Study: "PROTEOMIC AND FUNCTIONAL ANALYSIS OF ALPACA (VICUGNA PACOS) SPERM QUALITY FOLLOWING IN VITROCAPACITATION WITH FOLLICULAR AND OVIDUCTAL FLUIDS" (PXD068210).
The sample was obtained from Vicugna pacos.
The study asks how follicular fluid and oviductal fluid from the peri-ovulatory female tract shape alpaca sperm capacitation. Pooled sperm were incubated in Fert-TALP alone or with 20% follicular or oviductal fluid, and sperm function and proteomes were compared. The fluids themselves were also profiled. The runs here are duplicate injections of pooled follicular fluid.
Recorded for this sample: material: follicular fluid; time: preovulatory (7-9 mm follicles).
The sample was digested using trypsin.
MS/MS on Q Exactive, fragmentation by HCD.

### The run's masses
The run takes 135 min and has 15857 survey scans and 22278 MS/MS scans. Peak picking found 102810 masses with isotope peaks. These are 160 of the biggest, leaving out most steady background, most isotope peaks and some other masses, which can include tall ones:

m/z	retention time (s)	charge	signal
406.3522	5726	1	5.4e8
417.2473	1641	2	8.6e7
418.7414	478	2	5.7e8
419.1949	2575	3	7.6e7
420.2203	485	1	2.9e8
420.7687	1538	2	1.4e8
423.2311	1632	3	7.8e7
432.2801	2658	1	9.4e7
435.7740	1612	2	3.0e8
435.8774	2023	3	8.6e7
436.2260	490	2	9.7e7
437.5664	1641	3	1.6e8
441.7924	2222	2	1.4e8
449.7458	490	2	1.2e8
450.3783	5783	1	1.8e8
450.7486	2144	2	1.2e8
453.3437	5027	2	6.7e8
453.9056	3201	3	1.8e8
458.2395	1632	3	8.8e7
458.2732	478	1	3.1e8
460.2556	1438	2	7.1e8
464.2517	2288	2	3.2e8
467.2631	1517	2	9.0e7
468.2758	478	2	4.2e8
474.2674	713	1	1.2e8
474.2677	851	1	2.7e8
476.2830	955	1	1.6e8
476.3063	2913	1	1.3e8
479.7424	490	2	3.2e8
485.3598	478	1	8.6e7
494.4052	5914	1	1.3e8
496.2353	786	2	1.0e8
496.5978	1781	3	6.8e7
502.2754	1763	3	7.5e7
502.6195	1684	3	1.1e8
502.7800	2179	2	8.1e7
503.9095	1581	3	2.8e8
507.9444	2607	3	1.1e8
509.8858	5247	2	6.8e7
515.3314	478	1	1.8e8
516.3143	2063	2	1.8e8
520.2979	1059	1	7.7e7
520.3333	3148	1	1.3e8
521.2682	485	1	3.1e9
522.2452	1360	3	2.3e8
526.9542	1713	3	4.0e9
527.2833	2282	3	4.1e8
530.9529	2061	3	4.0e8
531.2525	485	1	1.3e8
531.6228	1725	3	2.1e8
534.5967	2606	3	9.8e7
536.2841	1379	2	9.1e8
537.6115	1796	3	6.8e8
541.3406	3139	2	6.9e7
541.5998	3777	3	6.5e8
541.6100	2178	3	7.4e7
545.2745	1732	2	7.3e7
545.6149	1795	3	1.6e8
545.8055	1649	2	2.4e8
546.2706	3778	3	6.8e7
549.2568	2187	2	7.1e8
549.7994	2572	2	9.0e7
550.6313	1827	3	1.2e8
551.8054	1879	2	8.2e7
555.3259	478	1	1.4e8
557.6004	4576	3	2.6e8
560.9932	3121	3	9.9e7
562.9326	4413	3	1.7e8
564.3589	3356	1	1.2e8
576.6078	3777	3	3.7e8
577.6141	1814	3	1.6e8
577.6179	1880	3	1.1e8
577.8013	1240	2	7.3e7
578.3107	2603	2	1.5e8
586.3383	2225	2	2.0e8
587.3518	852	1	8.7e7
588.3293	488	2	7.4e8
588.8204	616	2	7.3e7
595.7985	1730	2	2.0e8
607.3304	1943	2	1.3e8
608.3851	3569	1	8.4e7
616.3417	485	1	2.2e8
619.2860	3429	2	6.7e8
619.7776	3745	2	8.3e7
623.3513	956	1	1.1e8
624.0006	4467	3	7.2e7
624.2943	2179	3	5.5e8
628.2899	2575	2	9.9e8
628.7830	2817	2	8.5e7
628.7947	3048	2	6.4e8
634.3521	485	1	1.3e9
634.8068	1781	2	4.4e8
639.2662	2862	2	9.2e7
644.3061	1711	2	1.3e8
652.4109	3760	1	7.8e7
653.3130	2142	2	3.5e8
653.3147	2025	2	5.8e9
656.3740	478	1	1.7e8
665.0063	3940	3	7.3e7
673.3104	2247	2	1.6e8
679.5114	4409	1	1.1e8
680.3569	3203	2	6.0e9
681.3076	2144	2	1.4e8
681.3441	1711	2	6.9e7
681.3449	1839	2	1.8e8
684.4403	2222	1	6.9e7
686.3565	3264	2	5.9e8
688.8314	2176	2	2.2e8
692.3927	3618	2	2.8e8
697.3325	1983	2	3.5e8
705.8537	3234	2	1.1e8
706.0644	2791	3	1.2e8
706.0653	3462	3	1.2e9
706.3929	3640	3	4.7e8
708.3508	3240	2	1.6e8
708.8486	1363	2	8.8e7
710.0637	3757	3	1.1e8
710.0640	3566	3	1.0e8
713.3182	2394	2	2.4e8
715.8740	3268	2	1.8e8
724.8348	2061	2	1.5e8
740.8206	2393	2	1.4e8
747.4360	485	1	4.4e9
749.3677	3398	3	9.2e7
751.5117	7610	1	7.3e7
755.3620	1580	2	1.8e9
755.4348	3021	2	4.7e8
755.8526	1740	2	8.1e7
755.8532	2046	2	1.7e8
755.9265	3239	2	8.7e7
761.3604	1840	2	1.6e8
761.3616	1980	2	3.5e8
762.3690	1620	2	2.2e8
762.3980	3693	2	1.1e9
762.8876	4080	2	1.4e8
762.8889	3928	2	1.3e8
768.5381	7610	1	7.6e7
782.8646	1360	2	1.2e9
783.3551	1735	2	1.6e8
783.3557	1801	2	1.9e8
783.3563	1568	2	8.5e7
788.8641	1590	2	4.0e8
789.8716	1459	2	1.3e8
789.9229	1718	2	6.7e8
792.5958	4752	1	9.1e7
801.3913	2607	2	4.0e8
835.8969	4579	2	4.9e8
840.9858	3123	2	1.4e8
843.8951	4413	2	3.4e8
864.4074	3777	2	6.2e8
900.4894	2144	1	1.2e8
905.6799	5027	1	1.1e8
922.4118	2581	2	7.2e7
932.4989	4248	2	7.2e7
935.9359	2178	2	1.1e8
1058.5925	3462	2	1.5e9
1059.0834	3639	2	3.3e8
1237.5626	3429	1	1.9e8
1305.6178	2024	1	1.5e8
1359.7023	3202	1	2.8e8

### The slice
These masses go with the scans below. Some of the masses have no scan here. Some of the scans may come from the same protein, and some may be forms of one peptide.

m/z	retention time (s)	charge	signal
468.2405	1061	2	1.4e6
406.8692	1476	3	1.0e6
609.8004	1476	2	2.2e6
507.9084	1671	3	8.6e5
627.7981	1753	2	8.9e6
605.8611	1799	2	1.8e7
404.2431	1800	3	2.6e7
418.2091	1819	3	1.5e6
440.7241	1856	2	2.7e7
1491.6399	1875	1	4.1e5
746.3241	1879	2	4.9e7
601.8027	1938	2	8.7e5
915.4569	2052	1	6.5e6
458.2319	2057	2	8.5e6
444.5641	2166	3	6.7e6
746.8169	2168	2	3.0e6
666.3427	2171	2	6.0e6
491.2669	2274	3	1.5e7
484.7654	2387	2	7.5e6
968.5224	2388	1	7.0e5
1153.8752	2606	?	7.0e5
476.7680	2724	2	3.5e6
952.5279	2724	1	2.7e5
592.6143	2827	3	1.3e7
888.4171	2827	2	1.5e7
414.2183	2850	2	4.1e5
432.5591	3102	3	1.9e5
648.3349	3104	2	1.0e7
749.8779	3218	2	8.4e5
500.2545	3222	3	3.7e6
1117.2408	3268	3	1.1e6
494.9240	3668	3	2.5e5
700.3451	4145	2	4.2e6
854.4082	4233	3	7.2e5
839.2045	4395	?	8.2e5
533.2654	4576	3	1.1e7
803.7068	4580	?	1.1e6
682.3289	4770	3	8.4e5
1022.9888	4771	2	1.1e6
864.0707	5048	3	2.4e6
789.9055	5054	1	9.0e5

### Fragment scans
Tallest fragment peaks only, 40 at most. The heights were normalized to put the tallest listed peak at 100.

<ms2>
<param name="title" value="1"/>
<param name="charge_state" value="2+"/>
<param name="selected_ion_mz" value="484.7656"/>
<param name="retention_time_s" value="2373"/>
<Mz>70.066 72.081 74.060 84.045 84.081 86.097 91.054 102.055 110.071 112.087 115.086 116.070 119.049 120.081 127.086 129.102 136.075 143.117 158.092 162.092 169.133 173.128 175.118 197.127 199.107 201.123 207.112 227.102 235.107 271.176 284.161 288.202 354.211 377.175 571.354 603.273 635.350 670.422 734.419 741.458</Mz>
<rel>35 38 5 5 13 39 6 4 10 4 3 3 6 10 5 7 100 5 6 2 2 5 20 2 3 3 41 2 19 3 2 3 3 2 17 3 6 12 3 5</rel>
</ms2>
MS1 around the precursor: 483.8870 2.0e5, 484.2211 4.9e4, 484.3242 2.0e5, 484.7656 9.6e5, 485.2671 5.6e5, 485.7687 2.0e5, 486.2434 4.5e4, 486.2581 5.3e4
Proposed peptides:
#1 YAVSLM(ox)LR | 95%
Source protein: Albumin (ALB, A0A6I9IHM8)
Marked peaks: imm. Y at 136.075; a(2) at 207.112; imm. L/I at 86.097; imm. V at 72.081; y(1) at 175.118; b(2) at 235.107; y(5)-CH4SO at 571.354; y(6)-CH4SO at 670.422; y(1)-NH3 at 158.092; y(5) at 635.350; y(7)-CH4SO at 741.458; int. SL-CO at 173.128; imm. R-NH3 at 112.087; y(6) at 734.419; int. SL at 201.123; y(2) at 288.202; y(2)-NH3 at 271.176

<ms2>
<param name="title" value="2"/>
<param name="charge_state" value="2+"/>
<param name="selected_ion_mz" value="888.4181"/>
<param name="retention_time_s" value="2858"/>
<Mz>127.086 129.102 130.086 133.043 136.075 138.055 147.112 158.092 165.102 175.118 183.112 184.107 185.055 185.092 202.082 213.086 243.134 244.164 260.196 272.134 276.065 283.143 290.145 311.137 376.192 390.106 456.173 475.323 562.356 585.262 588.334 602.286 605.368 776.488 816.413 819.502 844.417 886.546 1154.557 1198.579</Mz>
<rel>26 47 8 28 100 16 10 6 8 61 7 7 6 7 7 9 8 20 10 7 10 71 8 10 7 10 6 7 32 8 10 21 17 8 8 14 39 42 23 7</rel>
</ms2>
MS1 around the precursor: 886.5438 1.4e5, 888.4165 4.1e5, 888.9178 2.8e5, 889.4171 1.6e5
Proposed peptides: unidentified

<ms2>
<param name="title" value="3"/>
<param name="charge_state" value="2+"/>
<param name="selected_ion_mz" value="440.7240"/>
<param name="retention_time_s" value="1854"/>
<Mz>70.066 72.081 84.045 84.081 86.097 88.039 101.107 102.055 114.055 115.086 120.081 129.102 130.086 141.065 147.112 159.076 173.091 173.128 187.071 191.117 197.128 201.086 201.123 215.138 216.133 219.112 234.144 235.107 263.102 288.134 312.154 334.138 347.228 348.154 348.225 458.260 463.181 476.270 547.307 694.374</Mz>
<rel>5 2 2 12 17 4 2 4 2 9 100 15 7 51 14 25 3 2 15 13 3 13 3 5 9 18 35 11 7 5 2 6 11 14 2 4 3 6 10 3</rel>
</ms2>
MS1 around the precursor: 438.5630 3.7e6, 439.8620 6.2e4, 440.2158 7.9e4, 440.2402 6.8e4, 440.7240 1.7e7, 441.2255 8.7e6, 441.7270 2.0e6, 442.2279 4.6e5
Proposed peptides:
#1 ADFAEISK | 99%
Source protein: Albumin (ALB, A0A6I9IHM8)
Marked peaks: imm. F at 120.081; y(2) at 234.144; a(2) at 159.076; int. FA at 219.112; imm. L/I at 86.097; y(1)-H2O at 129.102; b(2) at 187.071; int. FAE at 348.154; y(1) at 147.112; int. FA-CO at 191.117; int. AE at 201.086; imm. K-NH3 at 84.081; y(3) at 347.228; int. DF-CO at 235.107; y(5) at 547.307; y(2)-H2O at 216.133; y(1)-NH3 at 130.086; int. DF at 263.102; b(3) at 334.138; y(4) at 476.270; imm. E at 102.055; y(4)-H2O at 458.260; imm. D at 88.039; int. IS at 201.123; int. DFAE at 463.181; y(6) at 694.374; int. AE-CO at 173.091; imm. E-H2O at 84.045; int. IS-CO at 173.128; imm. K at 101.107

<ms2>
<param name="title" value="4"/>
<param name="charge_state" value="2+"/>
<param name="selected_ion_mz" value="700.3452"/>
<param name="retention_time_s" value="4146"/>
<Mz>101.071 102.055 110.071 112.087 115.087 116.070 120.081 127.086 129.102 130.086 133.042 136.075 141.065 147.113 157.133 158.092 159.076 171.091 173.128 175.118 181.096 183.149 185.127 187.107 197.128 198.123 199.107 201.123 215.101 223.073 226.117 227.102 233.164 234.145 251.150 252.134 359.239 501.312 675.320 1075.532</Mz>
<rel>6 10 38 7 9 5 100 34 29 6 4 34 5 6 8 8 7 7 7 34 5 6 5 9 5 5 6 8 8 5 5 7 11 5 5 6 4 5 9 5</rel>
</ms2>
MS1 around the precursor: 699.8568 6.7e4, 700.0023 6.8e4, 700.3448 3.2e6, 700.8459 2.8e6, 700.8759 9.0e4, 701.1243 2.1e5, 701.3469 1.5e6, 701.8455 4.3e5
Proposed peptides:
#1 FLGM(ox)FLHEYAR | 35%
Source protein: Albumin (ALB, A0A6I9IHM8), if the peptide is right
Marked peaks: imm. F at 120.081; imm. H at 110.071; y(1) at 175.118; imm. Y at 136.075; a(2) at 233.164; imm. E at 102.055; y(5) at 675.320; y(1)-NH3 at 158.092; imm. R-NH3 at 112.087; int. LH at 251.150; y(9)-CH4SO at 1075.532

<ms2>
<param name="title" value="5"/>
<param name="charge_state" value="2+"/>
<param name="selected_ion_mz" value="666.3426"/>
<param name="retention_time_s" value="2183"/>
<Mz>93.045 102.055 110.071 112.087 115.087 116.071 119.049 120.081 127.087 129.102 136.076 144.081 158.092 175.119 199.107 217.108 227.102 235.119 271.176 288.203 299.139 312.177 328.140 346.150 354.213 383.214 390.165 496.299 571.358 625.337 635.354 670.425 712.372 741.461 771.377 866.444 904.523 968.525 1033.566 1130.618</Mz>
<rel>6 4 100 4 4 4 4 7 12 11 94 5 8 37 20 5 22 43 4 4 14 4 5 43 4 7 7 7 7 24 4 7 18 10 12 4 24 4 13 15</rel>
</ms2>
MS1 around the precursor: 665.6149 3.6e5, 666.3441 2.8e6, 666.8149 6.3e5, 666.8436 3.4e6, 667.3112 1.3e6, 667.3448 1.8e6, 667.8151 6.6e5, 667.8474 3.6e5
Compared with scan 1, this peptide measures about 363.15 Da heavier. The peaks in common include that scan's y(1), y(2) and y(5).
Proposed peptides:
#1 HPEYAVSLM(ox)LR | 99%
Source protein: Albumin (ALB, A0A6I9IHM8)
Marked peaks: imm. H at 110.071; imm. Y at 136.076; b(2) at 235.119; b(3)-H2O at 346.150; y(1) at 175.119; y(8)-CH4SO at 904.523; int. PE at 227.102; int. PE-CO at 199.107; y(10)-CH4SO at 1130.618; y(9)-CH4SO at 1033.566; y(7)-CH4SO at 741.461; y(1)-NH3 at 158.092; int. PEY at 390.165; y(6)-CH4SO at 670.425; y(5)-CH4SO at 571.358; b(2)-H2O at 217.108; y(5) at 635.354; y(2) at 288.203; y(8) at 968.525; imm. R-NH3 at 112.087; imm. E at 102.055; y(2)-NH3 at 271.176

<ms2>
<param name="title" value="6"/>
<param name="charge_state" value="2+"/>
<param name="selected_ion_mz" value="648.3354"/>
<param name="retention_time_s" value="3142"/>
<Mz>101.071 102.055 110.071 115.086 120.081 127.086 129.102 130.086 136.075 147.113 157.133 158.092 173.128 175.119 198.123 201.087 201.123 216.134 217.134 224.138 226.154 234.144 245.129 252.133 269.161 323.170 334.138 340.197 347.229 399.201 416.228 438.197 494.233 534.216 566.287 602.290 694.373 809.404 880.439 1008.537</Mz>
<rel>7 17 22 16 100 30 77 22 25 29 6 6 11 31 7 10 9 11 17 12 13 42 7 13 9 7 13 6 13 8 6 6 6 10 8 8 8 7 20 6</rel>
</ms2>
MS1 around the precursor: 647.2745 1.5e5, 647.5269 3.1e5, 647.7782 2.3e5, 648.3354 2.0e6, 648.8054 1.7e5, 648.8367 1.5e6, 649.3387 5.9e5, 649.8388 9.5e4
Against scan 3, this peptide measures about 415.22 Da heavier. Recurring here: that scan's y(1), y(2), y(3) and y(6). Moved by the same mass: scan 3's b(2) to 602.290 (b(5) here).
Proposed peptides:
#1 (carb)-FPKADFAEISK | 60%
#2 FPK(carb)ADFAEISK | 25%
The fragments leave the site open.
Source protein: Albumin (ALB, A0A6I9IHM8)
Marked peaks, taking the likeliest candidate: imm. F at 120.081; y(1)-H2O at 129.102; y(2) at 234.144; y(1) at 147.113; y(1)-NH3 at 130.086; y(8) at 880.439; imm. E at 102.055; int. PK at 226.154; y(3) at 347.229; int. ADF at 334.138; int. IS-CO at 173.128; y(2)-H2O at 216.134; int. AE at 201.087; int. IS at 201.123; b(5) at 602.290; b(3)-NH3 at 399.201; y(6) at 694.373; y(7) at 809.404; y(9) at 1008.537; b(3) at 416.228

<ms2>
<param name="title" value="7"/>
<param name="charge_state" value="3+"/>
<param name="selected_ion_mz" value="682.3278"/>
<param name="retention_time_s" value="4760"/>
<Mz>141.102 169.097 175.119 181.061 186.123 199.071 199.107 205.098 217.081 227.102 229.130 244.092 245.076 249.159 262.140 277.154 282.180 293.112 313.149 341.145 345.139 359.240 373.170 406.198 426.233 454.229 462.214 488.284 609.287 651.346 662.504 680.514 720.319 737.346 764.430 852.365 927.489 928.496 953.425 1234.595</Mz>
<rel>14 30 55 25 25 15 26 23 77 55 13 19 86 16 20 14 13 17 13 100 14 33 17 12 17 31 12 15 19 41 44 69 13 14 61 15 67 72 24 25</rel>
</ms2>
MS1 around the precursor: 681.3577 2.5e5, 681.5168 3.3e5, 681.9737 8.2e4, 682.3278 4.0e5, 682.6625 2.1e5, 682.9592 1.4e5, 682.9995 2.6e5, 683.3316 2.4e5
Proposed peptides:
#1 DEIPENLPAITDQFAEDK | 90%
Source protein: Albumin (ALB, A0A6I9IHM8)
Marked peaks: int. PEN at 341.145; b(2) at 245.076; a(2) at 217.081; int. IPEN at 454.229; y(11) at 1234.595; y(8) at 953.425; y(2) at 262.140; y(5) at 609.287; y(3)-H2O at 373.170; y(7) at 852.365; int. TDQ at 345.139; y(6) at 737.346; int. LPA at 282.180; y(6)-NH3 at 720.319; y(4) at 462.214

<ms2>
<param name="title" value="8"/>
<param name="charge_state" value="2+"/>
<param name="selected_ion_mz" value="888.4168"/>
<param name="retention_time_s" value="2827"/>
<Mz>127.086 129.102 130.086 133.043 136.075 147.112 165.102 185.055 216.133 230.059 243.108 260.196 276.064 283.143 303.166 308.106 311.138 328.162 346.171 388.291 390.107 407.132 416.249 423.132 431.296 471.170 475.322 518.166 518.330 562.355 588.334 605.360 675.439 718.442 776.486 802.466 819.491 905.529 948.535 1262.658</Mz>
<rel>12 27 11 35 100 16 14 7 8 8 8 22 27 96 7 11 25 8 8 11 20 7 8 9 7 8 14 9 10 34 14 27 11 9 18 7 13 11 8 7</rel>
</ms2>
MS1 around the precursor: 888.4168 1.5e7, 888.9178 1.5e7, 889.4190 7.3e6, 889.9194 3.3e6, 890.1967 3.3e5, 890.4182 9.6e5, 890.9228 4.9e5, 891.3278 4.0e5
Proposed peptides:
#1 YFC(cam)DNQETISSK(carb)LK | 80%
Source protein: Albumin (ALB, A0A6I9IHM8), if the peptide is right
Marked peaks: imm. Y at 136.075; a(2) at 283.143; imm. C(cam) at 133.043; y(1)-H2O at 129.102; y(5) at 605.360; int. C(cam)D at 276.064; b(2) at 311.138; y(2) at 260.196; int. C(cam)DN at 390.107; y(1) at 147.112; y(5)-NH3 at 588.334; y(7) at 819.491; int. FC(cam) at 308.106; y(1)-NH3 at 130.086; y(4) at 518.330; int. FC(cam)D at 423.132; int. C(cam)DNQ at 518.166; y(6) at 718.442; int. SSK(carb) at 346.171; int. SSK(carb)-H2O at 328.162; b(3) at 471.170; int. NQ at 243.108; y(8) at 948.535; y(3) at 431.296; y(7)-NH3 at 802.466

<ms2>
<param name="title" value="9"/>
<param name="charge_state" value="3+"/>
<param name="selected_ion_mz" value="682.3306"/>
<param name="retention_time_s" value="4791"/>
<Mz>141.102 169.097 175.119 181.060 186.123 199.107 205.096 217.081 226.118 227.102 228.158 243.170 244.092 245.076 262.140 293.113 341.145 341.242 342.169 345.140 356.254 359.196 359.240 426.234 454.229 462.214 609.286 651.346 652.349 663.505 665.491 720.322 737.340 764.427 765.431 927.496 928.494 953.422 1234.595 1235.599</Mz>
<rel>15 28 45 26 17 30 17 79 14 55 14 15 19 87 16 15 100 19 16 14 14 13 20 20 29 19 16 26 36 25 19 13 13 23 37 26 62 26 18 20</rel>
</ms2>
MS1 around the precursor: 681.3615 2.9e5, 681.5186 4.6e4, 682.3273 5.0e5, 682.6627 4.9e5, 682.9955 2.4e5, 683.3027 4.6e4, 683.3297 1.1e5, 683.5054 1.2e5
Same precursor as scan 7. Recurring here: scan 7's b(2), y(2), y(4), y(5), y(6), y(8) and y(11).
Proposed peptides:
#1 DEIPENLPAITDQFAEDK | 90%
Source protein: Albumin (ALB, A0A6I9IHM8)
Marked peaks: int. PEN at 341.145; b(2) at 245.076; a(2) at 217.081; int. IPEN at 454.229; y(8) at 953.422; y(11) M+1 at 1235.599; y(4) at 462.214; y(11) at 1234.595; y(2) at 262.140; y(5) at 609.286; int. TDQ at 345.140; y(6) at 737.340; y(6)-NH3 at 720.322

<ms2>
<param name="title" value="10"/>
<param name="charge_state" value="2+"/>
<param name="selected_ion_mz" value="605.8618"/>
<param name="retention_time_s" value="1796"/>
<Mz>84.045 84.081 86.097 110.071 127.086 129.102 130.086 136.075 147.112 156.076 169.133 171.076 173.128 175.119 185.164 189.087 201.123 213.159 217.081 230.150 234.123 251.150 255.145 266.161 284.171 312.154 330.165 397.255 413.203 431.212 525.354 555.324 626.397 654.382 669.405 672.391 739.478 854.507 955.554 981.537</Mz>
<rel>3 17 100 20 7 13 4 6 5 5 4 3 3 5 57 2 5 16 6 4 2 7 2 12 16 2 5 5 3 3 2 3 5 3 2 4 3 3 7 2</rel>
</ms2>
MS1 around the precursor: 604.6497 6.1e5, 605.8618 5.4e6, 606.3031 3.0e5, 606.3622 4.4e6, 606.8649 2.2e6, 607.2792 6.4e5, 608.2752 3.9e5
Proposed peptides: unknown

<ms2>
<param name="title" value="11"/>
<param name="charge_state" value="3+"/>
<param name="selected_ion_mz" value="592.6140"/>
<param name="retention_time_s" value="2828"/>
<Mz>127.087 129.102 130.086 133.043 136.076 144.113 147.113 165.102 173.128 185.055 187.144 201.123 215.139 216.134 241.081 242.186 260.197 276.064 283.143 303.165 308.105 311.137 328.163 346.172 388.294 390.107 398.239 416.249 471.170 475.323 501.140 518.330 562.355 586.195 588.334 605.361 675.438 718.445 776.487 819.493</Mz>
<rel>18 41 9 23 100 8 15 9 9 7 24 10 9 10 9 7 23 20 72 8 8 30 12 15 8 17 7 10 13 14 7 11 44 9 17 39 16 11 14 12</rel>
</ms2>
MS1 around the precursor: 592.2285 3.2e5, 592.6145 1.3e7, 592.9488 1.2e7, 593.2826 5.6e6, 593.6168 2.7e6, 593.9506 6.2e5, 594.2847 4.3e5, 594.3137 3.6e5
Proposed peptides:
#1 YFC(cam)DNQETISSK(carb)LK | 70%
Source protein: Albumin (ALB, A0A6I9IHM8), if the peptide is right
Marked peaks: imm. Y at 136.076; a(2) at 283.143; y(1)-H2O at 129.102; y(5) at 605.361; b(2) at 311.137; int. TI-CO at 187.144; y(2) at 260.197; imm. C(cam) at 133.043; int. C(cam)D at 276.064; int. C(cam)DN at 390.107; y(5)-NH3 at 588.334; int. SSK(carb) at 346.172; y(1) at 147.113; b(3) at 471.170; int. SSK(carb)-H2O at 328.163; y(7) at 819.493; y(6) at 718.445; y(4) at 518.330; int. IS at 201.123; y(1)-NH3 at 130.086; b(4) at 586.195; int. IS-CO at 173.128; int. TI at 215.139; int. FC(cam) at 308.105; y(2)-H2O at 242.186

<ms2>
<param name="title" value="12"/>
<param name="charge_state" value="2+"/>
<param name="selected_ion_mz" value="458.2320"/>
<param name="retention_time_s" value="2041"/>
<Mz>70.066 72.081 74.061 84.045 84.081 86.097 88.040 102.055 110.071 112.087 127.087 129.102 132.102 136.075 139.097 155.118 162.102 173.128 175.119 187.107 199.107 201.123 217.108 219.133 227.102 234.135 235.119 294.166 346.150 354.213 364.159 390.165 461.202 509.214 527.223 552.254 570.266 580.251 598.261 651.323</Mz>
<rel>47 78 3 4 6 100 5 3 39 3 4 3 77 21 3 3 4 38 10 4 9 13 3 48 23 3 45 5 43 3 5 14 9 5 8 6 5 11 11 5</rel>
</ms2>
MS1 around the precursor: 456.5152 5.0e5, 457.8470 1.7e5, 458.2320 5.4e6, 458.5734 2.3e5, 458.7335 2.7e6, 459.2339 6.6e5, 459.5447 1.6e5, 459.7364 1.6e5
Proposed peptides:
#1 HPEYAVSL | 99%
Source protein: Albumin (ALB, A0A6I9IHM8)
Marked peaks: imm. L/I at 86.097; imm. V at 72.081; y(1) at 132.102; y(2) at 219.133; imm. P at 70.066; b(2) at 235.119; b(3)-H2O at 346.150; imm. H at 110.071; int. PE at 227.102; imm. Y at 136.075; int. PEY at 390.165; y(2)-H2O at 201.123; b(5)-H2O at 580.251; b(5) at 598.261; int. PE-CO at 199.107; int. PEYA at 461.202; b(4) at 527.223; b(4)-H2O at 509.214; b(3) at 364.159; a(5) at 570.266; imm. E-H2O at 84.045; int. VS at 187.107; imm. E at 102.055; b(2)-H2O at 217.108

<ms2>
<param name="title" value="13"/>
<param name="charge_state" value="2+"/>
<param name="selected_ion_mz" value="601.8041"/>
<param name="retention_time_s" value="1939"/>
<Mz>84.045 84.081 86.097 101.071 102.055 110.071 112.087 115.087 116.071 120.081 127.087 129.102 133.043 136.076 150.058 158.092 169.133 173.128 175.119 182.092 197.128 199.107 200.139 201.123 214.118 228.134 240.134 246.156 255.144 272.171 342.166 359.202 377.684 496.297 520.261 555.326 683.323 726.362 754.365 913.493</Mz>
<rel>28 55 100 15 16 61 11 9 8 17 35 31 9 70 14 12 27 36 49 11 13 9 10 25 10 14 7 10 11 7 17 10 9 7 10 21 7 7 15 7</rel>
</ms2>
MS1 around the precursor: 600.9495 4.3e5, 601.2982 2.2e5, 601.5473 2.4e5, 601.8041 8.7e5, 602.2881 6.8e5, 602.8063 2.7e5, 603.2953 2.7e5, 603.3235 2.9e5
Proposed peptides:
#1 RHPEYAVSLM | 50%
Source protein: Albumin (ALB, A0A6I9IHM8), if the peptide is right
Marked peaks: imm. L/I at 86.097; imm. Y at 136.076; imm. H at 110.071; imm. E-H2O at 84.045; b(5)++ at 342.166; imm. E at 102.055; b(6) at 754.365; y(1) at 150.058; imm. R-NH3 at 112.087; b(4) at 520.261; b(6)++ at 377.684; a(6) at 726.362; b(5) at 683.323

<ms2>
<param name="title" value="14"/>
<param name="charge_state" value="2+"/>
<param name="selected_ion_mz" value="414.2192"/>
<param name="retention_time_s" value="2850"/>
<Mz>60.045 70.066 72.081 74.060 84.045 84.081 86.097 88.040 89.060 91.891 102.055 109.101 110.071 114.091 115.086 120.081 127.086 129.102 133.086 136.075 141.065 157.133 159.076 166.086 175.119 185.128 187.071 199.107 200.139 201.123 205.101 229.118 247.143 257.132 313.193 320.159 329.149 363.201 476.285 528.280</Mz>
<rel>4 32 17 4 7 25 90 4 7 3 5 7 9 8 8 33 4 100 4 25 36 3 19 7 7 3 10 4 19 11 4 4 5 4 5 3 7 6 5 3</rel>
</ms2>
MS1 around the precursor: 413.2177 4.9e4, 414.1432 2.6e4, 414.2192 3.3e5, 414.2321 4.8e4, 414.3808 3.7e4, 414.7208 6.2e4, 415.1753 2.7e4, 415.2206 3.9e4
Proposed peptides:
#1 ADLAKYF | 55%
Source protein: Albumin (ALB, A0A6I9IHM8), if the peptide is right
Marked peaks: imm. L/I at 86.097; imm. F at 120.081; imm. K-NH3 at 84.081; imm. Y at 136.075; a(2) at 159.076; b(2) at 187.071; y(2) at 329.149; y(1) at 166.086; int. AKY at 363.201; int. LAKY at 476.285; imm. D at 88.040; y(4) at 528.280

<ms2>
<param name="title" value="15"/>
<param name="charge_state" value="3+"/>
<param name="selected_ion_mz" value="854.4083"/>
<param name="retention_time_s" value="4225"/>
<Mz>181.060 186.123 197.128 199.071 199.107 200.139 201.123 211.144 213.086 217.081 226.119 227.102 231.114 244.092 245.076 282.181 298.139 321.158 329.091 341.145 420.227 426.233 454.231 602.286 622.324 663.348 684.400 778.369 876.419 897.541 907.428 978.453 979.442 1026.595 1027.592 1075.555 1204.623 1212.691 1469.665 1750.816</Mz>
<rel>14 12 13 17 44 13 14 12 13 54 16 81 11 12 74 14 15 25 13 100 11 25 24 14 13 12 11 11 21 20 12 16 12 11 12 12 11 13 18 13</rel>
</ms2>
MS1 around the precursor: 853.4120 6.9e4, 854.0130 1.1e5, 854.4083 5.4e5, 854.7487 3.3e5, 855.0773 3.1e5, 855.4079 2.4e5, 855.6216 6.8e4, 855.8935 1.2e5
Proposed peptides:
#1 DEIPENLPAITDQFAEDKDVC(pam)K | 40%
Source protein: Albumin (ALB, A0A6I9IHM8), if the peptide is right
Marked peaks: int. PEN at 341.145; b(2) at 245.076; a(2) at 217.081; y(2) at 321.158; int. IPEN at 454.231; y(12) at 1469.665; y(8) at 978.453; int. LPA at 282.181; y(15) at 1750.816; y(5) at 663.348; y(7) at 907.428; y(3) at 420.227; y(6) at 778.369

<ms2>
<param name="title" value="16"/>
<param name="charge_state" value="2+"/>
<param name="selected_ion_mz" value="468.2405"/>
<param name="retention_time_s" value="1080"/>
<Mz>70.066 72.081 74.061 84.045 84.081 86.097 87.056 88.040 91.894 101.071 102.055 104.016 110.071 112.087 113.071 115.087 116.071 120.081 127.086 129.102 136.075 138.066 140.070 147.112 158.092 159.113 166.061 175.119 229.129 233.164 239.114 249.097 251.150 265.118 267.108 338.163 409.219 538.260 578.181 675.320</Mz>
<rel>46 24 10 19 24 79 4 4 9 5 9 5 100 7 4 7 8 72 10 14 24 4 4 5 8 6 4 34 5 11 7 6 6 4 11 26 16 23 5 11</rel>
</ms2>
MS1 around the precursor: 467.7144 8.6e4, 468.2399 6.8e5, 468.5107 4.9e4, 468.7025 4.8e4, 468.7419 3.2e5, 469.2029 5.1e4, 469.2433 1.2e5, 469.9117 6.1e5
Proposed peptides:
#1 FLHEYAR | 95%
Source protein: Albumin (ALB, A0A6I9IHM8)
Marked peaks: imm. H at 110.071; imm. L/I at 86.097; imm. F at 120.081; y(1) at 175.119; y(5)++ at 338.163; imm. Y at 136.075; y(4) at 538.260; imm. E-H2O at 84.045; y(3) at 409.219; a(2) at 233.164; int. HE at 267.108; y(5) at 675.320; imm. E at 102.055; y(1)-NH3 at 158.092; imm. R-NH3 at 112.087; int. HE-CO at 239.114; int. LH at 251.150; int. HE-H2O at 249.097; y(2)-NH3 at 229.129

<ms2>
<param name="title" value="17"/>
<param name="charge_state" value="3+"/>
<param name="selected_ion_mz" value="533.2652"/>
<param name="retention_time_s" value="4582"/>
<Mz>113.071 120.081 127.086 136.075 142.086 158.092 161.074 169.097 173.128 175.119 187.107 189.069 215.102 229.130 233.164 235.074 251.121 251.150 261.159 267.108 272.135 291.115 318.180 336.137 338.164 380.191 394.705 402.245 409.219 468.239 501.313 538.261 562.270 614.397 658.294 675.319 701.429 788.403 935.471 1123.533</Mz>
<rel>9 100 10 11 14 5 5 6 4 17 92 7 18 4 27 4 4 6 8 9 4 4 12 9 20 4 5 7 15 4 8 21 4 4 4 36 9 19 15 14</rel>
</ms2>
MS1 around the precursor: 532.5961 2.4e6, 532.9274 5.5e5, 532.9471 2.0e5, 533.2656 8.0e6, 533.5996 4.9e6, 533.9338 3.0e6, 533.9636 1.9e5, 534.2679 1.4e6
Against scan 16, this peptide measures about 662.31 Da heavier. Recurring here: that scan's y(1), y(3), y(4), y(5) and y(5)++.
Proposed peptides:
#1 DVFLGMFLHEYAR | 99%
Source protein: Albumin (ALB, A0A6I9IHM8)
Marked peaks: imm. F at 120.081; a(2) at 187.107; y(5) at 675.319; int. FL-CO at 233.164; y(4) at 538.261; y(5)++ at 338.164; y(6) at 788.403; b(2) at 215.102; y(1) at 175.119; y(7) at 935.471; y(3) at 409.219; y(9) at 1123.533; int. FLG at 318.180; imm. Y at 136.075; int. GMF at 336.137; int. HE at 267.108; int. FL at 261.159; int. GM at 189.069; int. LH at 251.150; int. GM-CO at 161.074; y(6)++ at 394.705; y(1)-NH3 at 158.092; y(9)++ at 562.270; y(5)-NH3 at 658.294; y(7)++ at 468.239; int. LHE at 380.191; y(2)-NH3 at 229.130

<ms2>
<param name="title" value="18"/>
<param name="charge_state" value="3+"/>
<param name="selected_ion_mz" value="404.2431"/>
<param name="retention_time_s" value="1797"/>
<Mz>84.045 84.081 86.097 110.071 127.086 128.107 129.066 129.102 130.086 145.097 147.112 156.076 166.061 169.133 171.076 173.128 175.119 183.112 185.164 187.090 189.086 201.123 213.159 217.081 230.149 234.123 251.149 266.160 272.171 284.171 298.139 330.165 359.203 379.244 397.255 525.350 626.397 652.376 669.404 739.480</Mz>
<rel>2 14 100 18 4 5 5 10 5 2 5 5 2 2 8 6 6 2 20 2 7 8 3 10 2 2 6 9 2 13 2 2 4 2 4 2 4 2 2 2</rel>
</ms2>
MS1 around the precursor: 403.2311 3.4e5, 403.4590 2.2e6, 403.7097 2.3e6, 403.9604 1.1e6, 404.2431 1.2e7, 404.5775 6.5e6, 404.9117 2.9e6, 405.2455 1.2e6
Proposed peptides: not identified

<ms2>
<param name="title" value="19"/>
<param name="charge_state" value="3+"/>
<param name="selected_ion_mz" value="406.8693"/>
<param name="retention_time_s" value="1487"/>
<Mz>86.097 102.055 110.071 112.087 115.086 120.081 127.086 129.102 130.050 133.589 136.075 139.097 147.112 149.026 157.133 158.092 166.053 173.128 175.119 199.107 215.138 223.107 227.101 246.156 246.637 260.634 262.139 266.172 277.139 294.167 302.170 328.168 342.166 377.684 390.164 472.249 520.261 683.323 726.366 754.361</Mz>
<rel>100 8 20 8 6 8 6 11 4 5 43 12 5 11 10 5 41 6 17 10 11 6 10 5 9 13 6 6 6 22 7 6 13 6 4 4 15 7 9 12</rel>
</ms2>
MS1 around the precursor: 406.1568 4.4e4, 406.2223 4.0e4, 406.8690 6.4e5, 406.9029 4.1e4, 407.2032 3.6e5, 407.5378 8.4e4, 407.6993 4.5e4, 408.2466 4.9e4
Proposed peptides:
#1 RHPEYAVSLM(ox) | 99%
Source protein: Albumin (ALB, A0A6I9IHM8)
Marked peaks: imm. L/I at 86.097; imm. Y at 136.075; y(1) at 166.053; b(2) at 294.167; imm. H at 110.071; b(4) at 520.261; b(5)++ at 342.166; b(4)++ at 260.634; b(6) at 754.361; y(2)-CH4SO at 215.138; int. PE-CO at 199.107; int. PE at 227.101; a(6) at 726.366; imm. R-NH3 at 112.087; imm. E at 102.055; y(3)-CH4SO at 302.170; b(5) at 683.323; b(2)-NH3 at 277.139; a(2) at 266.172; b(6)++ at 377.684; int. PEY at 390.164

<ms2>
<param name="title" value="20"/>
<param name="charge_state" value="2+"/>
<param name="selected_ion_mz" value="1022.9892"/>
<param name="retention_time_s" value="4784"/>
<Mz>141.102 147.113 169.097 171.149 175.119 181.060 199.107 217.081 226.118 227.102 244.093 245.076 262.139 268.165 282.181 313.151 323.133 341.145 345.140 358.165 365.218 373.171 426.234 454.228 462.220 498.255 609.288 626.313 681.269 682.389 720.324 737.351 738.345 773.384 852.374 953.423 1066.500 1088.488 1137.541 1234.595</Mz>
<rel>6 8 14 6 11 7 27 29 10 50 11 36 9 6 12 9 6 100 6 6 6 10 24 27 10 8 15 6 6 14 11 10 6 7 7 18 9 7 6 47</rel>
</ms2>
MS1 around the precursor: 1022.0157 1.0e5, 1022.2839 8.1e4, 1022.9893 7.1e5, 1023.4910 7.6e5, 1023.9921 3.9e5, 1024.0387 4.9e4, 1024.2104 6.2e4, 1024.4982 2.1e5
The same neutral mass as scan 7, at another charge and at about the same time. Shared peaks include that scan's b(2), y(2), y(4), y(5), y(6), y(7), y(8) and y(11).
Proposed peptides:
#1 DEIPENLPAITDQFAEDK | 99%
Source protein: Albumin (ALB, A0A6I9IHM8)
Marked peaks: int. PEN at 341.145; y(11) at 1234.595; b(2) at 245.076; a(2) at 217.081; int. IPEN at 454.228; y(8) at 953.423; y(5) at 609.288; int. LPA at 282.181; y(6)-NH3 at 720.324; y(6) at 737.351; y(4) at 462.220; y(3)-H2O at 373.171; y(2) at 262.139; y(9) at 1066.500; y(1) at 147.113; int. PAITD at 498.255; y(7) at 852.374; b(6)-NH3 at 681.269; b(3) at 358.165; y(10) at 1137.541; int. TDQ at 345.140; int. PAITDQ at 626.313; int. PEN-H2O at 323.133

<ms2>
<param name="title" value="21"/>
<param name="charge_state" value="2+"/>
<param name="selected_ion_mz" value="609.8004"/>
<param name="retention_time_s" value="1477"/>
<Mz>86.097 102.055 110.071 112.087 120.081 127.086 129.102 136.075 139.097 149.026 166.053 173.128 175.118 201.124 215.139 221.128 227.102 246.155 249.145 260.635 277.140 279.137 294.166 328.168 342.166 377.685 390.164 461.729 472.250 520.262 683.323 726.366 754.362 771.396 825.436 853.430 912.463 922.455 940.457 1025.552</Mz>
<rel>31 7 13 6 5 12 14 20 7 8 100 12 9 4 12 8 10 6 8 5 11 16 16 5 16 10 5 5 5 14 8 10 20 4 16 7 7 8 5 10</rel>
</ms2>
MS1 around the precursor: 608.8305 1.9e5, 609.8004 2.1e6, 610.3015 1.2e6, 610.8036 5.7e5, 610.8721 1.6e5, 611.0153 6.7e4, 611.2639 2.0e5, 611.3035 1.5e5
Same neutral mass as scan 19, at another charge and at about the same time. The peaks in common include that scan's b(2), b(4), b(5), b(5)++, b(6), b(6)++ and y(1).
Proposed peptides:
#1 RHPEYAVSLM(ox) | 99%
Source protein: Albumin (ALB, A0A6I9IHM8)
Marked peaks: y(1) at 166.053; imm. L/I at 86.097; imm. Y at 136.075; b(6) at 754.362; y(2) at 279.137; b(2) at 294.166; b(5)++ at 342.166; a(7) at 825.436; b(4) at 520.262; imm. H at 110.071; int. SL-CO at 173.128; y(2)-CH4SO at 215.139; b(2)-NH3 at 277.140; a(6) at 726.366; b(6)++ at 377.685; int. PE at 227.102; b(8)-H2O at 922.455; b(5) at 683.323; a(8) at 912.463; b(7) at 853.430; imm. E at 102.055; imm. R-NH3 at 112.087; b(8)-H2O++ at 461.729; b(8) at 940.457; int. PEY at 390.164; int. SL at 201.124

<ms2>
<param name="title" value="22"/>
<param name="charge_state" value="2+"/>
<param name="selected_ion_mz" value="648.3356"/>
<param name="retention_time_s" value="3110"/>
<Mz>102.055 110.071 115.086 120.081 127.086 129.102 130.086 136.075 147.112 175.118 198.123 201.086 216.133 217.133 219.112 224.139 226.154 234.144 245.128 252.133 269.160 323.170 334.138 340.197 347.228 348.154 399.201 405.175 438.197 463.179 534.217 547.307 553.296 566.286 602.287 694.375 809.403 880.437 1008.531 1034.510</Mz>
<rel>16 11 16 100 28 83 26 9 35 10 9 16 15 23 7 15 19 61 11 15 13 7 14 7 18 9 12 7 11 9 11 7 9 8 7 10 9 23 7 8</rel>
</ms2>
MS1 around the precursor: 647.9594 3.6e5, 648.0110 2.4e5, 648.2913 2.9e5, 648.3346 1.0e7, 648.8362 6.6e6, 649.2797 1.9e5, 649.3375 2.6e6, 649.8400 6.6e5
Against scan 3, the neutral mass is about 415.22 Da heavier. Recurring here: scan 3's y(1), y(2), y(3), y(5) and y(6). Moved by the same mass: that scan's b(2) to 602.287 (b(5) here).
Proposed peptides:
#1 (carb)-FPKADFAEISK | 85%
Source protein: Albumin (ALB, A0A6I9IHM8)
Marked peaks: imm. F at 120.081; y(1)-H2O at 129.102; y(2) at 234.144; y(1) at 147.112; y(1)-NH3 at 130.086; y(8) at 880.437; int. PK at 226.154; y(3) at 347.228; int. AE at 201.086; imm. E at 102.055; y(2)-H2O at 216.133; int. ADF at 334.138; b(3)-NH3 at 399.201; y(6) at 694.375; y(10)++ at 553.296; y(7) at 809.403; int. DFAE at 463.179; int. FAE at 348.154; y(9) at 1008.531; y(5) at 547.307; int. ADFA at 405.175; b(5) at 602.287; int. FA at 219.112

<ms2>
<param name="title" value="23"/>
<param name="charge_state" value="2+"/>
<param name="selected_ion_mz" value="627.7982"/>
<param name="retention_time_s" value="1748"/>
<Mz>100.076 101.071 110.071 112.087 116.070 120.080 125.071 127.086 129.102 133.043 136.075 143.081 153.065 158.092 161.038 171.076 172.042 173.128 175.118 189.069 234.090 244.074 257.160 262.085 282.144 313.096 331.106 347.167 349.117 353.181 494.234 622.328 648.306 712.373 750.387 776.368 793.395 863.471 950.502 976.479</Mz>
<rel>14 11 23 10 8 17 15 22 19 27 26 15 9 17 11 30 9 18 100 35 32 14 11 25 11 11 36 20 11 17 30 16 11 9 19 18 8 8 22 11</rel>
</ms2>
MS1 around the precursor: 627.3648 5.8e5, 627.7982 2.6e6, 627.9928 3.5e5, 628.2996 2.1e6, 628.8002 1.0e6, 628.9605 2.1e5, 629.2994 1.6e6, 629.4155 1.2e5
Proposed peptides:
#1 C(cam)TSIQK(carb)FGDR | 55%
Source protein: Albumin (ALB, A0A6I9IHM8), if the peptide is right
Marked peaks: y(1) at 175.118; b(3)-H2O at 331.106; a(2) at 234.090; y(4) at 494.234; a(1) at 133.043; b(2) at 262.085; y(3) at 347.167; y(6)-NH3 at 776.368; y(1)-NH3 at 158.092; imm. F at 120.080; b(2)-H2O at 244.074; b(3) at 349.117; y(8)-NH3 at 976.479; y(5)-NH3 at 648.306; imm. Q at 101.071; imm. R-NH3 at 112.087; y(6) at 793.395

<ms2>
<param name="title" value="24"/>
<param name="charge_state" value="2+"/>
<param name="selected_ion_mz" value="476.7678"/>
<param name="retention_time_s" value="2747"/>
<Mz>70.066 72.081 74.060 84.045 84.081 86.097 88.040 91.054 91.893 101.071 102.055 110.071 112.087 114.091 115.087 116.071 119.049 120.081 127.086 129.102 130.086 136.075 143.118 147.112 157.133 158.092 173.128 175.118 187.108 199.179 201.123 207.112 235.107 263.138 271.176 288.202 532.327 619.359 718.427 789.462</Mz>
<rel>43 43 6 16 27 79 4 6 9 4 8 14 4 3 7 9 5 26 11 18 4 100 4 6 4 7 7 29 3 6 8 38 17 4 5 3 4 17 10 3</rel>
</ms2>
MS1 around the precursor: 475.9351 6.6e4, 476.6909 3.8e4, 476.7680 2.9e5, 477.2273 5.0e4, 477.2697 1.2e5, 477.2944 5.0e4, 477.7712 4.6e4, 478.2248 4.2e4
Relative to scan 1, this peptide measures about 16.00 Da lighter. The peaks in common include that scan's b(2), y(1) and y(2). Shifted by that mass: that scan's y(5) to 619.359, y(6) to 718.427.
Proposed peptides:
#1 YAVSLMLR | 99%
Source protein: Albumin (ALB, A0A6I9IHM8)
Marked peaks: imm. Y at 136.075; imm. L/I at 86.097; imm. V at 72.081; a(2) at 207.112; y(1) at 175.118; b(2) at 235.107; y(5) at 619.359; y(6) at 718.427; int. SL at 201.123; int. SL-CO at 173.128; y(1)-NH3 at 158.092; y(2)-NH3 at 271.176; imm. R-NH3 at 112.087; y(4) at 532.327; y(2) at 288.202; y(7) at 789.462; int. VS at 187.108

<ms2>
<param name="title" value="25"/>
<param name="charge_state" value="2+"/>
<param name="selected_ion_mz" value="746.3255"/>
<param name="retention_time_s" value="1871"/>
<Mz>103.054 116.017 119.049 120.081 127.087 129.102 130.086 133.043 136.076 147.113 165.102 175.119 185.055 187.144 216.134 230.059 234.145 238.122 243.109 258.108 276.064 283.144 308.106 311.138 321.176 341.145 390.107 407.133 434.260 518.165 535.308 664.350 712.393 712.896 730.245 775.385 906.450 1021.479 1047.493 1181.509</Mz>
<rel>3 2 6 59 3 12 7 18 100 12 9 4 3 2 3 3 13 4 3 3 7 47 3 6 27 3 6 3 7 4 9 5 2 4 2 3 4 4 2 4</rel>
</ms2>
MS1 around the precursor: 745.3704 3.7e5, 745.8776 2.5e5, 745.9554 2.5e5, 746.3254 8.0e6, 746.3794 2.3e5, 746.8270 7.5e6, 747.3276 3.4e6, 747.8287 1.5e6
Proposed peptides:
#1 YFC(cam)DNQETISSK | 99%
Source protein: Albumin (ALB, A0A6I9IHM8)
Marked peaks: imm. Y at 136.076; imm. F at 120.081; a(2) at 283.144; y(3) at 321.176; imm. C(cam) at 133.043; y(2) at 234.145; y(1)-H2O at 129.102; y(1) at 147.113; y(5) at 535.308; int. C(cam)D at 276.064; y(1)-NH3 at 130.086; y(4) at 434.260; b(2) at 311.138; int. C(cam)DN at 390.107; y(6) at 664.350; y(9) at 1021.479; y(8) at 906.450; y(10) at 1181.509; int. C(cam)DNQ at 518.165; int. NQ at 243.109; y(2)-H2O at 216.134; int. QE at 258.108; int. FC(cam) at 308.106; y(7)-NH3 at 775.385

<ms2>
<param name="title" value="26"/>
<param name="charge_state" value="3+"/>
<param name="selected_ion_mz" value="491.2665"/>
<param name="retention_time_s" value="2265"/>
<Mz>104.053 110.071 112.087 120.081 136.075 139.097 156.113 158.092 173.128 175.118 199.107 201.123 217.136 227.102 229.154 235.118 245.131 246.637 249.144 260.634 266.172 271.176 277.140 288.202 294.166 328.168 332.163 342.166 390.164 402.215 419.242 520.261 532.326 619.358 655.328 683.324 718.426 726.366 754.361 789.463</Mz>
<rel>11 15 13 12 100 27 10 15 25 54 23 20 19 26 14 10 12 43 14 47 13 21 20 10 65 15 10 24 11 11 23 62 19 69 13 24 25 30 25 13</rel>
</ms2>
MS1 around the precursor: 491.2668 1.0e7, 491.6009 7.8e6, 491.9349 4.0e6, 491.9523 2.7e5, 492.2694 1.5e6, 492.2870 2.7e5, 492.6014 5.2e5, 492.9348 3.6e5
Compared with scan 24, the neutral mass is about 519.26 Da heavier. Recurring here: that scan's y(1), y(2), y(4), y(5), y(6) and y(7). Moved by the same mass: that scan's b(2) to 754.361 (b(6) here).
Proposed peptides:
#1 RHPEYAVSLMLR | 99%
Source protein: Albumin (ALB, A0A6I9IHM8)
Marked peaks: imm. Y at 136.075; y(5) at 619.358; b(2) at 294.166; b(4) at 520.261; y(1) at 175.118; b(4)++ at 260.634; a(6) at 726.366; int. PE at 227.102; y(6) at 718.426; b(6) at 754.361; int. SL-CO at 173.128; b(5) at 683.324; b(5)++ at 342.166; y(3) at 419.242; int. PE-CO at 199.107; y(2)-NH3 at 271.176; b(2)-NH3 at 277.140; int. SL at 201.123; int. LM-CO at 217.136; y(4) at 532.326; imm. H at 110.071; y(1)-NH3 at 158.092; y(7) at 789.463; a(5) at 655.328; imm. R-NH3 at 112.087; a(2) at 266.172; int. LM at 245.131; y(3)-NH3 at 402.215; imm. M at 104.053; int. PEY at 390.164; int. HP at 235.118; y(2) at 288.202; int. SLM at 332.163

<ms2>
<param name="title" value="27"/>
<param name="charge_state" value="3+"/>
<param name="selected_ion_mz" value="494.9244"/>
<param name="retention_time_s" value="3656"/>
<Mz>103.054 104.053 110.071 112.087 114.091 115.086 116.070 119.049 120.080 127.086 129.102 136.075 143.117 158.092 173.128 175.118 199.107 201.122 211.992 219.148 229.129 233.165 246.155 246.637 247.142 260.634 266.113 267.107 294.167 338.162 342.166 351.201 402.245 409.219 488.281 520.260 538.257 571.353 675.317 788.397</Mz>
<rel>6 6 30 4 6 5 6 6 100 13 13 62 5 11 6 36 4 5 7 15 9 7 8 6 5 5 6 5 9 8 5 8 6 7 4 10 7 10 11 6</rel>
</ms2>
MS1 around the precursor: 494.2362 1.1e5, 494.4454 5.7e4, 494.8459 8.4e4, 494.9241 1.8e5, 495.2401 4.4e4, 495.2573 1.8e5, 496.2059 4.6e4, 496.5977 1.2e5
Compared with scan 17, the neutral mass is about 115.02 Da lighter. Shared peaks include scan 17's y(1), y(3), y(4), y(5), y(5)++ and y(6).
Proposed peptides:
#1 VFLGMFLHEYAR | 99%
Source protein: Albumin (ALB, A0A6I9IHM8)
Marked peaks: imm. F at 120.080; imm. Y at 136.075; y(1) at 175.118; imm. H at 110.071; a(2) at 219.148; y(5) at 675.317; y(1)-NH3 at 158.092; b(2)-H2O at 229.129; y(5)++ at 338.162; y(2) at 246.155; y(4) at 538.257; y(3) at 409.219; y(6) at 788.397; imm. M at 104.053; b(2) at 247.142; int. HE at 267.107; imm. R-NH3 at 112.087

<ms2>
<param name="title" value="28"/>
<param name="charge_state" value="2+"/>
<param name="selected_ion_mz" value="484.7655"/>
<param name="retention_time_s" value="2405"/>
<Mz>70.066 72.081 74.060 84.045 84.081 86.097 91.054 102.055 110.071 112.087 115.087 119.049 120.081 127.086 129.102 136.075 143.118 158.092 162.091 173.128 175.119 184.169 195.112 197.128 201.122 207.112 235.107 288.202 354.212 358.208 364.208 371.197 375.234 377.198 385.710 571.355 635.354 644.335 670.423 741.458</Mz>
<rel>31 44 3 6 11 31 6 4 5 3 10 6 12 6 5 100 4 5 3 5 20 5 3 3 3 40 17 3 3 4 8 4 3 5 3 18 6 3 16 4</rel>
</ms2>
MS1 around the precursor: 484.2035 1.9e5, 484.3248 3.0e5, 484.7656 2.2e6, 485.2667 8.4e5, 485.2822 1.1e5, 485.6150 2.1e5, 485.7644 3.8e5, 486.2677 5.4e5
Proposed peptides:
#1 YAVSLM(ox)LR | 40%
Source protein: Albumin (ALB, A0A6I9IHM8), if the peptide is right
Marked peaks: imm. Y at 136.075; imm. V at 72.081; a(2) at 207.112; imm. L/I at 86.097; y(1) at 175.119; y(5)-CH4SO at 571.355; b(2) at 235.107; y(6)-CH4SO at 670.423; y(5) at 635.354; int. SL-CO at 173.128; y(1)-NH3 at 158.092; y(7)-CH4SO at 741.458; y(2) at 288.202; imm. R-NH3 at 112.087; int. SL at 201.122

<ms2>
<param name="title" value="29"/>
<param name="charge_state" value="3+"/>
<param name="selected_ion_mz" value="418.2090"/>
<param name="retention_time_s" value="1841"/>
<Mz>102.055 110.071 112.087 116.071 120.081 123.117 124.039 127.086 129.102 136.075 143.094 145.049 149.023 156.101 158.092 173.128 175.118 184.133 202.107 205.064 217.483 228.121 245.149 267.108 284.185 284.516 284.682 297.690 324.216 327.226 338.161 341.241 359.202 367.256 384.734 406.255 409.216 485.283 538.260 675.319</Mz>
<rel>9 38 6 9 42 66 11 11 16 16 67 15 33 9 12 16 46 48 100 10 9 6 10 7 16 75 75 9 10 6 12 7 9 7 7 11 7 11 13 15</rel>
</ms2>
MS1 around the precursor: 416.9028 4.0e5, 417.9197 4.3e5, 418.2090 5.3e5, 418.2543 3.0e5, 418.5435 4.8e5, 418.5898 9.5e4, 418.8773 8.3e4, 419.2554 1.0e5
Compared with scan 27, this peptide measures about 230.15 Da lighter. Recurring here: scan 27's y(1), y(3), y(4), y(5) and y(5)++.
Proposed peptides:
#1 LGM(ox)FLHEYAR | 70%
Source protein: Albumin (ALB, A0A6I9IHM8), if the peptide is right
Marked peaks: y(1) at 175.118; imm. F at 120.081; imm. H at 110.071; imm. Y at 136.075; y(5) at 675.319; y(4) at 538.260; y(1)-NH3 at 158.092; y(5)++ at 338.161; imm. E at 102.055; y(3) at 409.216; imm. R-NH3 at 112.087

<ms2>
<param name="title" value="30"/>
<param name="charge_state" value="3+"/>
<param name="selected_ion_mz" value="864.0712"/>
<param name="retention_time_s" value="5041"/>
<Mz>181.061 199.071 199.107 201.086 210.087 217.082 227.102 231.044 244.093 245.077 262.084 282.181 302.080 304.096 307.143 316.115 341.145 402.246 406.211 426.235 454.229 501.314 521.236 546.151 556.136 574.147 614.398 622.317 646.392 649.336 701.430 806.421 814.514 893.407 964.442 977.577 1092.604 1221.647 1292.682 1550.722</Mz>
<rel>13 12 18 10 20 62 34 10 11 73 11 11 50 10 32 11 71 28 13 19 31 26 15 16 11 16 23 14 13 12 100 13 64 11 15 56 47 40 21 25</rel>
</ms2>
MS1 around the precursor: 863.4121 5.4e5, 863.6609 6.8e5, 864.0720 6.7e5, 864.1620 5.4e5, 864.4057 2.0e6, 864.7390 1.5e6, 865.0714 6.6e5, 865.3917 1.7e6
Proposed peptides: unidentified

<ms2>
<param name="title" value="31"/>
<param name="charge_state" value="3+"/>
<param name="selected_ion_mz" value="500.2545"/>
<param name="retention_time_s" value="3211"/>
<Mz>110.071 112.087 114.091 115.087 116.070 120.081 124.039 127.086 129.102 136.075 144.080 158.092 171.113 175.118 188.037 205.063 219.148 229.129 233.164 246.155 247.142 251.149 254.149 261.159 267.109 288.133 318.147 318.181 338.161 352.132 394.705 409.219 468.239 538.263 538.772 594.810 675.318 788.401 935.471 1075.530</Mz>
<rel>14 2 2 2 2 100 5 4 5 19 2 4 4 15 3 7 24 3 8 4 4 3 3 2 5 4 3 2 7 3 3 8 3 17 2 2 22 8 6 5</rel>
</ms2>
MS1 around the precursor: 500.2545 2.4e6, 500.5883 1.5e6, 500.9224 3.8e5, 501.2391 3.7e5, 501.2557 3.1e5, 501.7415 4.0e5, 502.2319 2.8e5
Against scan 27, this peptide measures about 15.99 Da heavier. Recurring here: scan 27's b(2), y(1), y(2), y(3), y(4), y(5), y(5)++ and y(6).
Proposed peptides:
#1 VFLGM(ox)FLHEYAR | 99%
Source protein: Albumin (ALB, A0A6I9IHM8)
Marked peaks: imm. F at 120.081; a(2) at 219.148; y(5) at 675.318; imm. Y at 136.075; y(4) at 538.263; y(1) at 175.118; imm. H at 110.071; int. FL-CO at 233.164; y(6) at 788.401; y(3) at 409.219; y(5)++ at 338.161; int. GM(ox) at 205.063; y(7) at 935.471; int. HE at 267.109; y(9)-CH4SO at 1075.530; b(2) at 247.142; y(1)-NH3 at 158.092; y(2) at 246.155; int. LG at 171.113; int. LH at 251.149; int. GM(ox)F at 352.132; int. LGM(ox) at 318.147; y(7)++ at 468.239; y(6)++ at 394.705; int. FL at 261.159; int. FLG at 318.181; imm. R-NH3 at 112.087

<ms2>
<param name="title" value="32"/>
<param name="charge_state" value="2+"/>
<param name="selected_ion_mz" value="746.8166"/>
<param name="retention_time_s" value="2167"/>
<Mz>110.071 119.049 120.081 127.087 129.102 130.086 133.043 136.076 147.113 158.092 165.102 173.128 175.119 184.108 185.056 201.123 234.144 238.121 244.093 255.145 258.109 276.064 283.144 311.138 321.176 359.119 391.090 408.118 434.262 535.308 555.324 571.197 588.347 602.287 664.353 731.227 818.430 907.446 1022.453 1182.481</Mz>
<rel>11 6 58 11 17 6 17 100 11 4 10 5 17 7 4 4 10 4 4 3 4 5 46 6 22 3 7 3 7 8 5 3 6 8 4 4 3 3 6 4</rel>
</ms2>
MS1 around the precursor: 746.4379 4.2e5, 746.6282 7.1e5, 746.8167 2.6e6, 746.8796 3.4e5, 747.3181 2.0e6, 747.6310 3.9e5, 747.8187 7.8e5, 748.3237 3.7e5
Against scan 25, this peptide measures about 0.98 Da heavier. Shared peaks include scan 25's b(2), y(1), y(2), y(3), y(4), y(5) and y(6). Moved by the same mass: scan 25's y(8) to 907.446, y(9) to 1022.453, y(10) to 1182.481.
Proposed peptides:
#1 YFC(cam)DNQ(deam)ETISSK | 65%
#2 YFC(cam)DN(deam)QETISSK | 35%
The fragments leave the site open.
Source protein: Albumin (ALB, A0A6I9IHM8)
Marked peaks, taking the likeliest candidate: imm. Y at 136.076; imm. F at 120.081; a(2) at 283.144; y(3) at 321.176; imm. C(cam) at 133.043; y(1)-H2O at 129.102; y(1) at 147.113; y(2) at 234.144; y(5) at 535.308; y(4) at 434.262; y(1)-NH3 at 130.086; y(9) at 1022.453; b(2) at 311.138; int. C(cam)D at 276.064; int. IS-CO at 173.128; y(6) at 664.353; int. IS at 201.123; y(10) at 1182.481; int. NQ(deam) at 244.093; y(8) at 907.446; int. DNQ(deam) at 359.119

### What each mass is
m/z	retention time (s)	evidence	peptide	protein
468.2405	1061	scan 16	FLHEYAR	ALB
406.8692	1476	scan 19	RHPEYAVSLM(ox)	ALB
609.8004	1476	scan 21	RHPEYAVSLM(ox)	ALB
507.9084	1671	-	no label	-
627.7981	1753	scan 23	C(cam)TSIQK(carb)FGDR (uncertain)	ALB, if the peptide is right
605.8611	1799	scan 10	no label	-
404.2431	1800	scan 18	no label	-
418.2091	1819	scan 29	LGM(ox)FLHEYAR (uncertain)	ALB, if the peptide is right
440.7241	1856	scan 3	ADFAEISK	ALB
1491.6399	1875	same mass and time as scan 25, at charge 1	YFC(cam)DNQETISSK	ALB
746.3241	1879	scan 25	YFC(cam)DNQETISSK	ALB
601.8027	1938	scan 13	RHPEYAVSLM (uncertain)	ALB, if the peptide is right
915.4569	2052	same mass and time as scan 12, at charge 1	HPEYAVSL	ALB
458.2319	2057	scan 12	HPEYAVSL	ALB
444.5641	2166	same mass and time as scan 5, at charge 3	HPEYAVSLM(ox)LR	ALB
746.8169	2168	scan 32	YFC(cam)DNQ(deam)ETISSK (site uncertain)	ALB
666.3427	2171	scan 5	HPEYAVSLM(ox)LR	ALB
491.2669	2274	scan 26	RHPEYAVSLMLR	ALB
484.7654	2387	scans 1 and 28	YAVSLM(ox)LR	ALB
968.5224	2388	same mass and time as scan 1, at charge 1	YAVSLM(ox)LR	ALB
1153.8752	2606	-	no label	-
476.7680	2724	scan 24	YAVSLMLR	ALB
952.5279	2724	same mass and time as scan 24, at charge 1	YAVSLMLR	ALB
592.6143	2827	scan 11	YFC(cam)DNQETISSK(carb)LK (uncertain)	ALB, if the peptide is right
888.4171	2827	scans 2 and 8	YFC(cam)DNQETISSK(carb)LK (uncertain)	ALB, if the peptide is right
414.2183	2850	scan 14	ADLAKYF (uncertain)	ALB, if the peptide is right
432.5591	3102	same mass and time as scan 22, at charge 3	(carb)-FPKADFAEISK	ALB
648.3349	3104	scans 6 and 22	(carb)-FPKADFAEISK	ALB
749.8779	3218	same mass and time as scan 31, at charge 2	VFLGM(ox)FLHEYAR	ALB
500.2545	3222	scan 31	VFLGM(ox)FLHEYAR	ALB
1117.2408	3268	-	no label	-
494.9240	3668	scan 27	VFLGMFLHEYAR	ALB
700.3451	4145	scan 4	FLGM(ox)FLHEYAR (only a guess)	ALB, if the peptide is right
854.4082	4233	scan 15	DEIPENLPAITDQFAEDKDVC(pam)K (only a guess)	ALB, if the peptide is right
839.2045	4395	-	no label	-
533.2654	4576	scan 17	DVFLGMFLHEYAR	ALB
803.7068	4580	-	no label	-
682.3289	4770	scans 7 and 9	DEIPENLPAITDQFAEDK	ALB
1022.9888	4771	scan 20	DEIPENLPAITDQFAEDK	ALB
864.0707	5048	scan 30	no label	-
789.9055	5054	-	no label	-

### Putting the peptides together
- Scans 1, 3, 5, 6, 7, 9, 12, 16, 17, 19, 20, 21, 22, 24, 25, 26, 27, 31 and 32: 12 peptides of Albumin (ALB, A0A6I9IHM8). These scans cover residues 246-256, 286-297, 319-336 and 347-371 of its 607 residues. Scans 4, 8, 11, 13, 14, 15, 23, 28 and 29 may belong here too.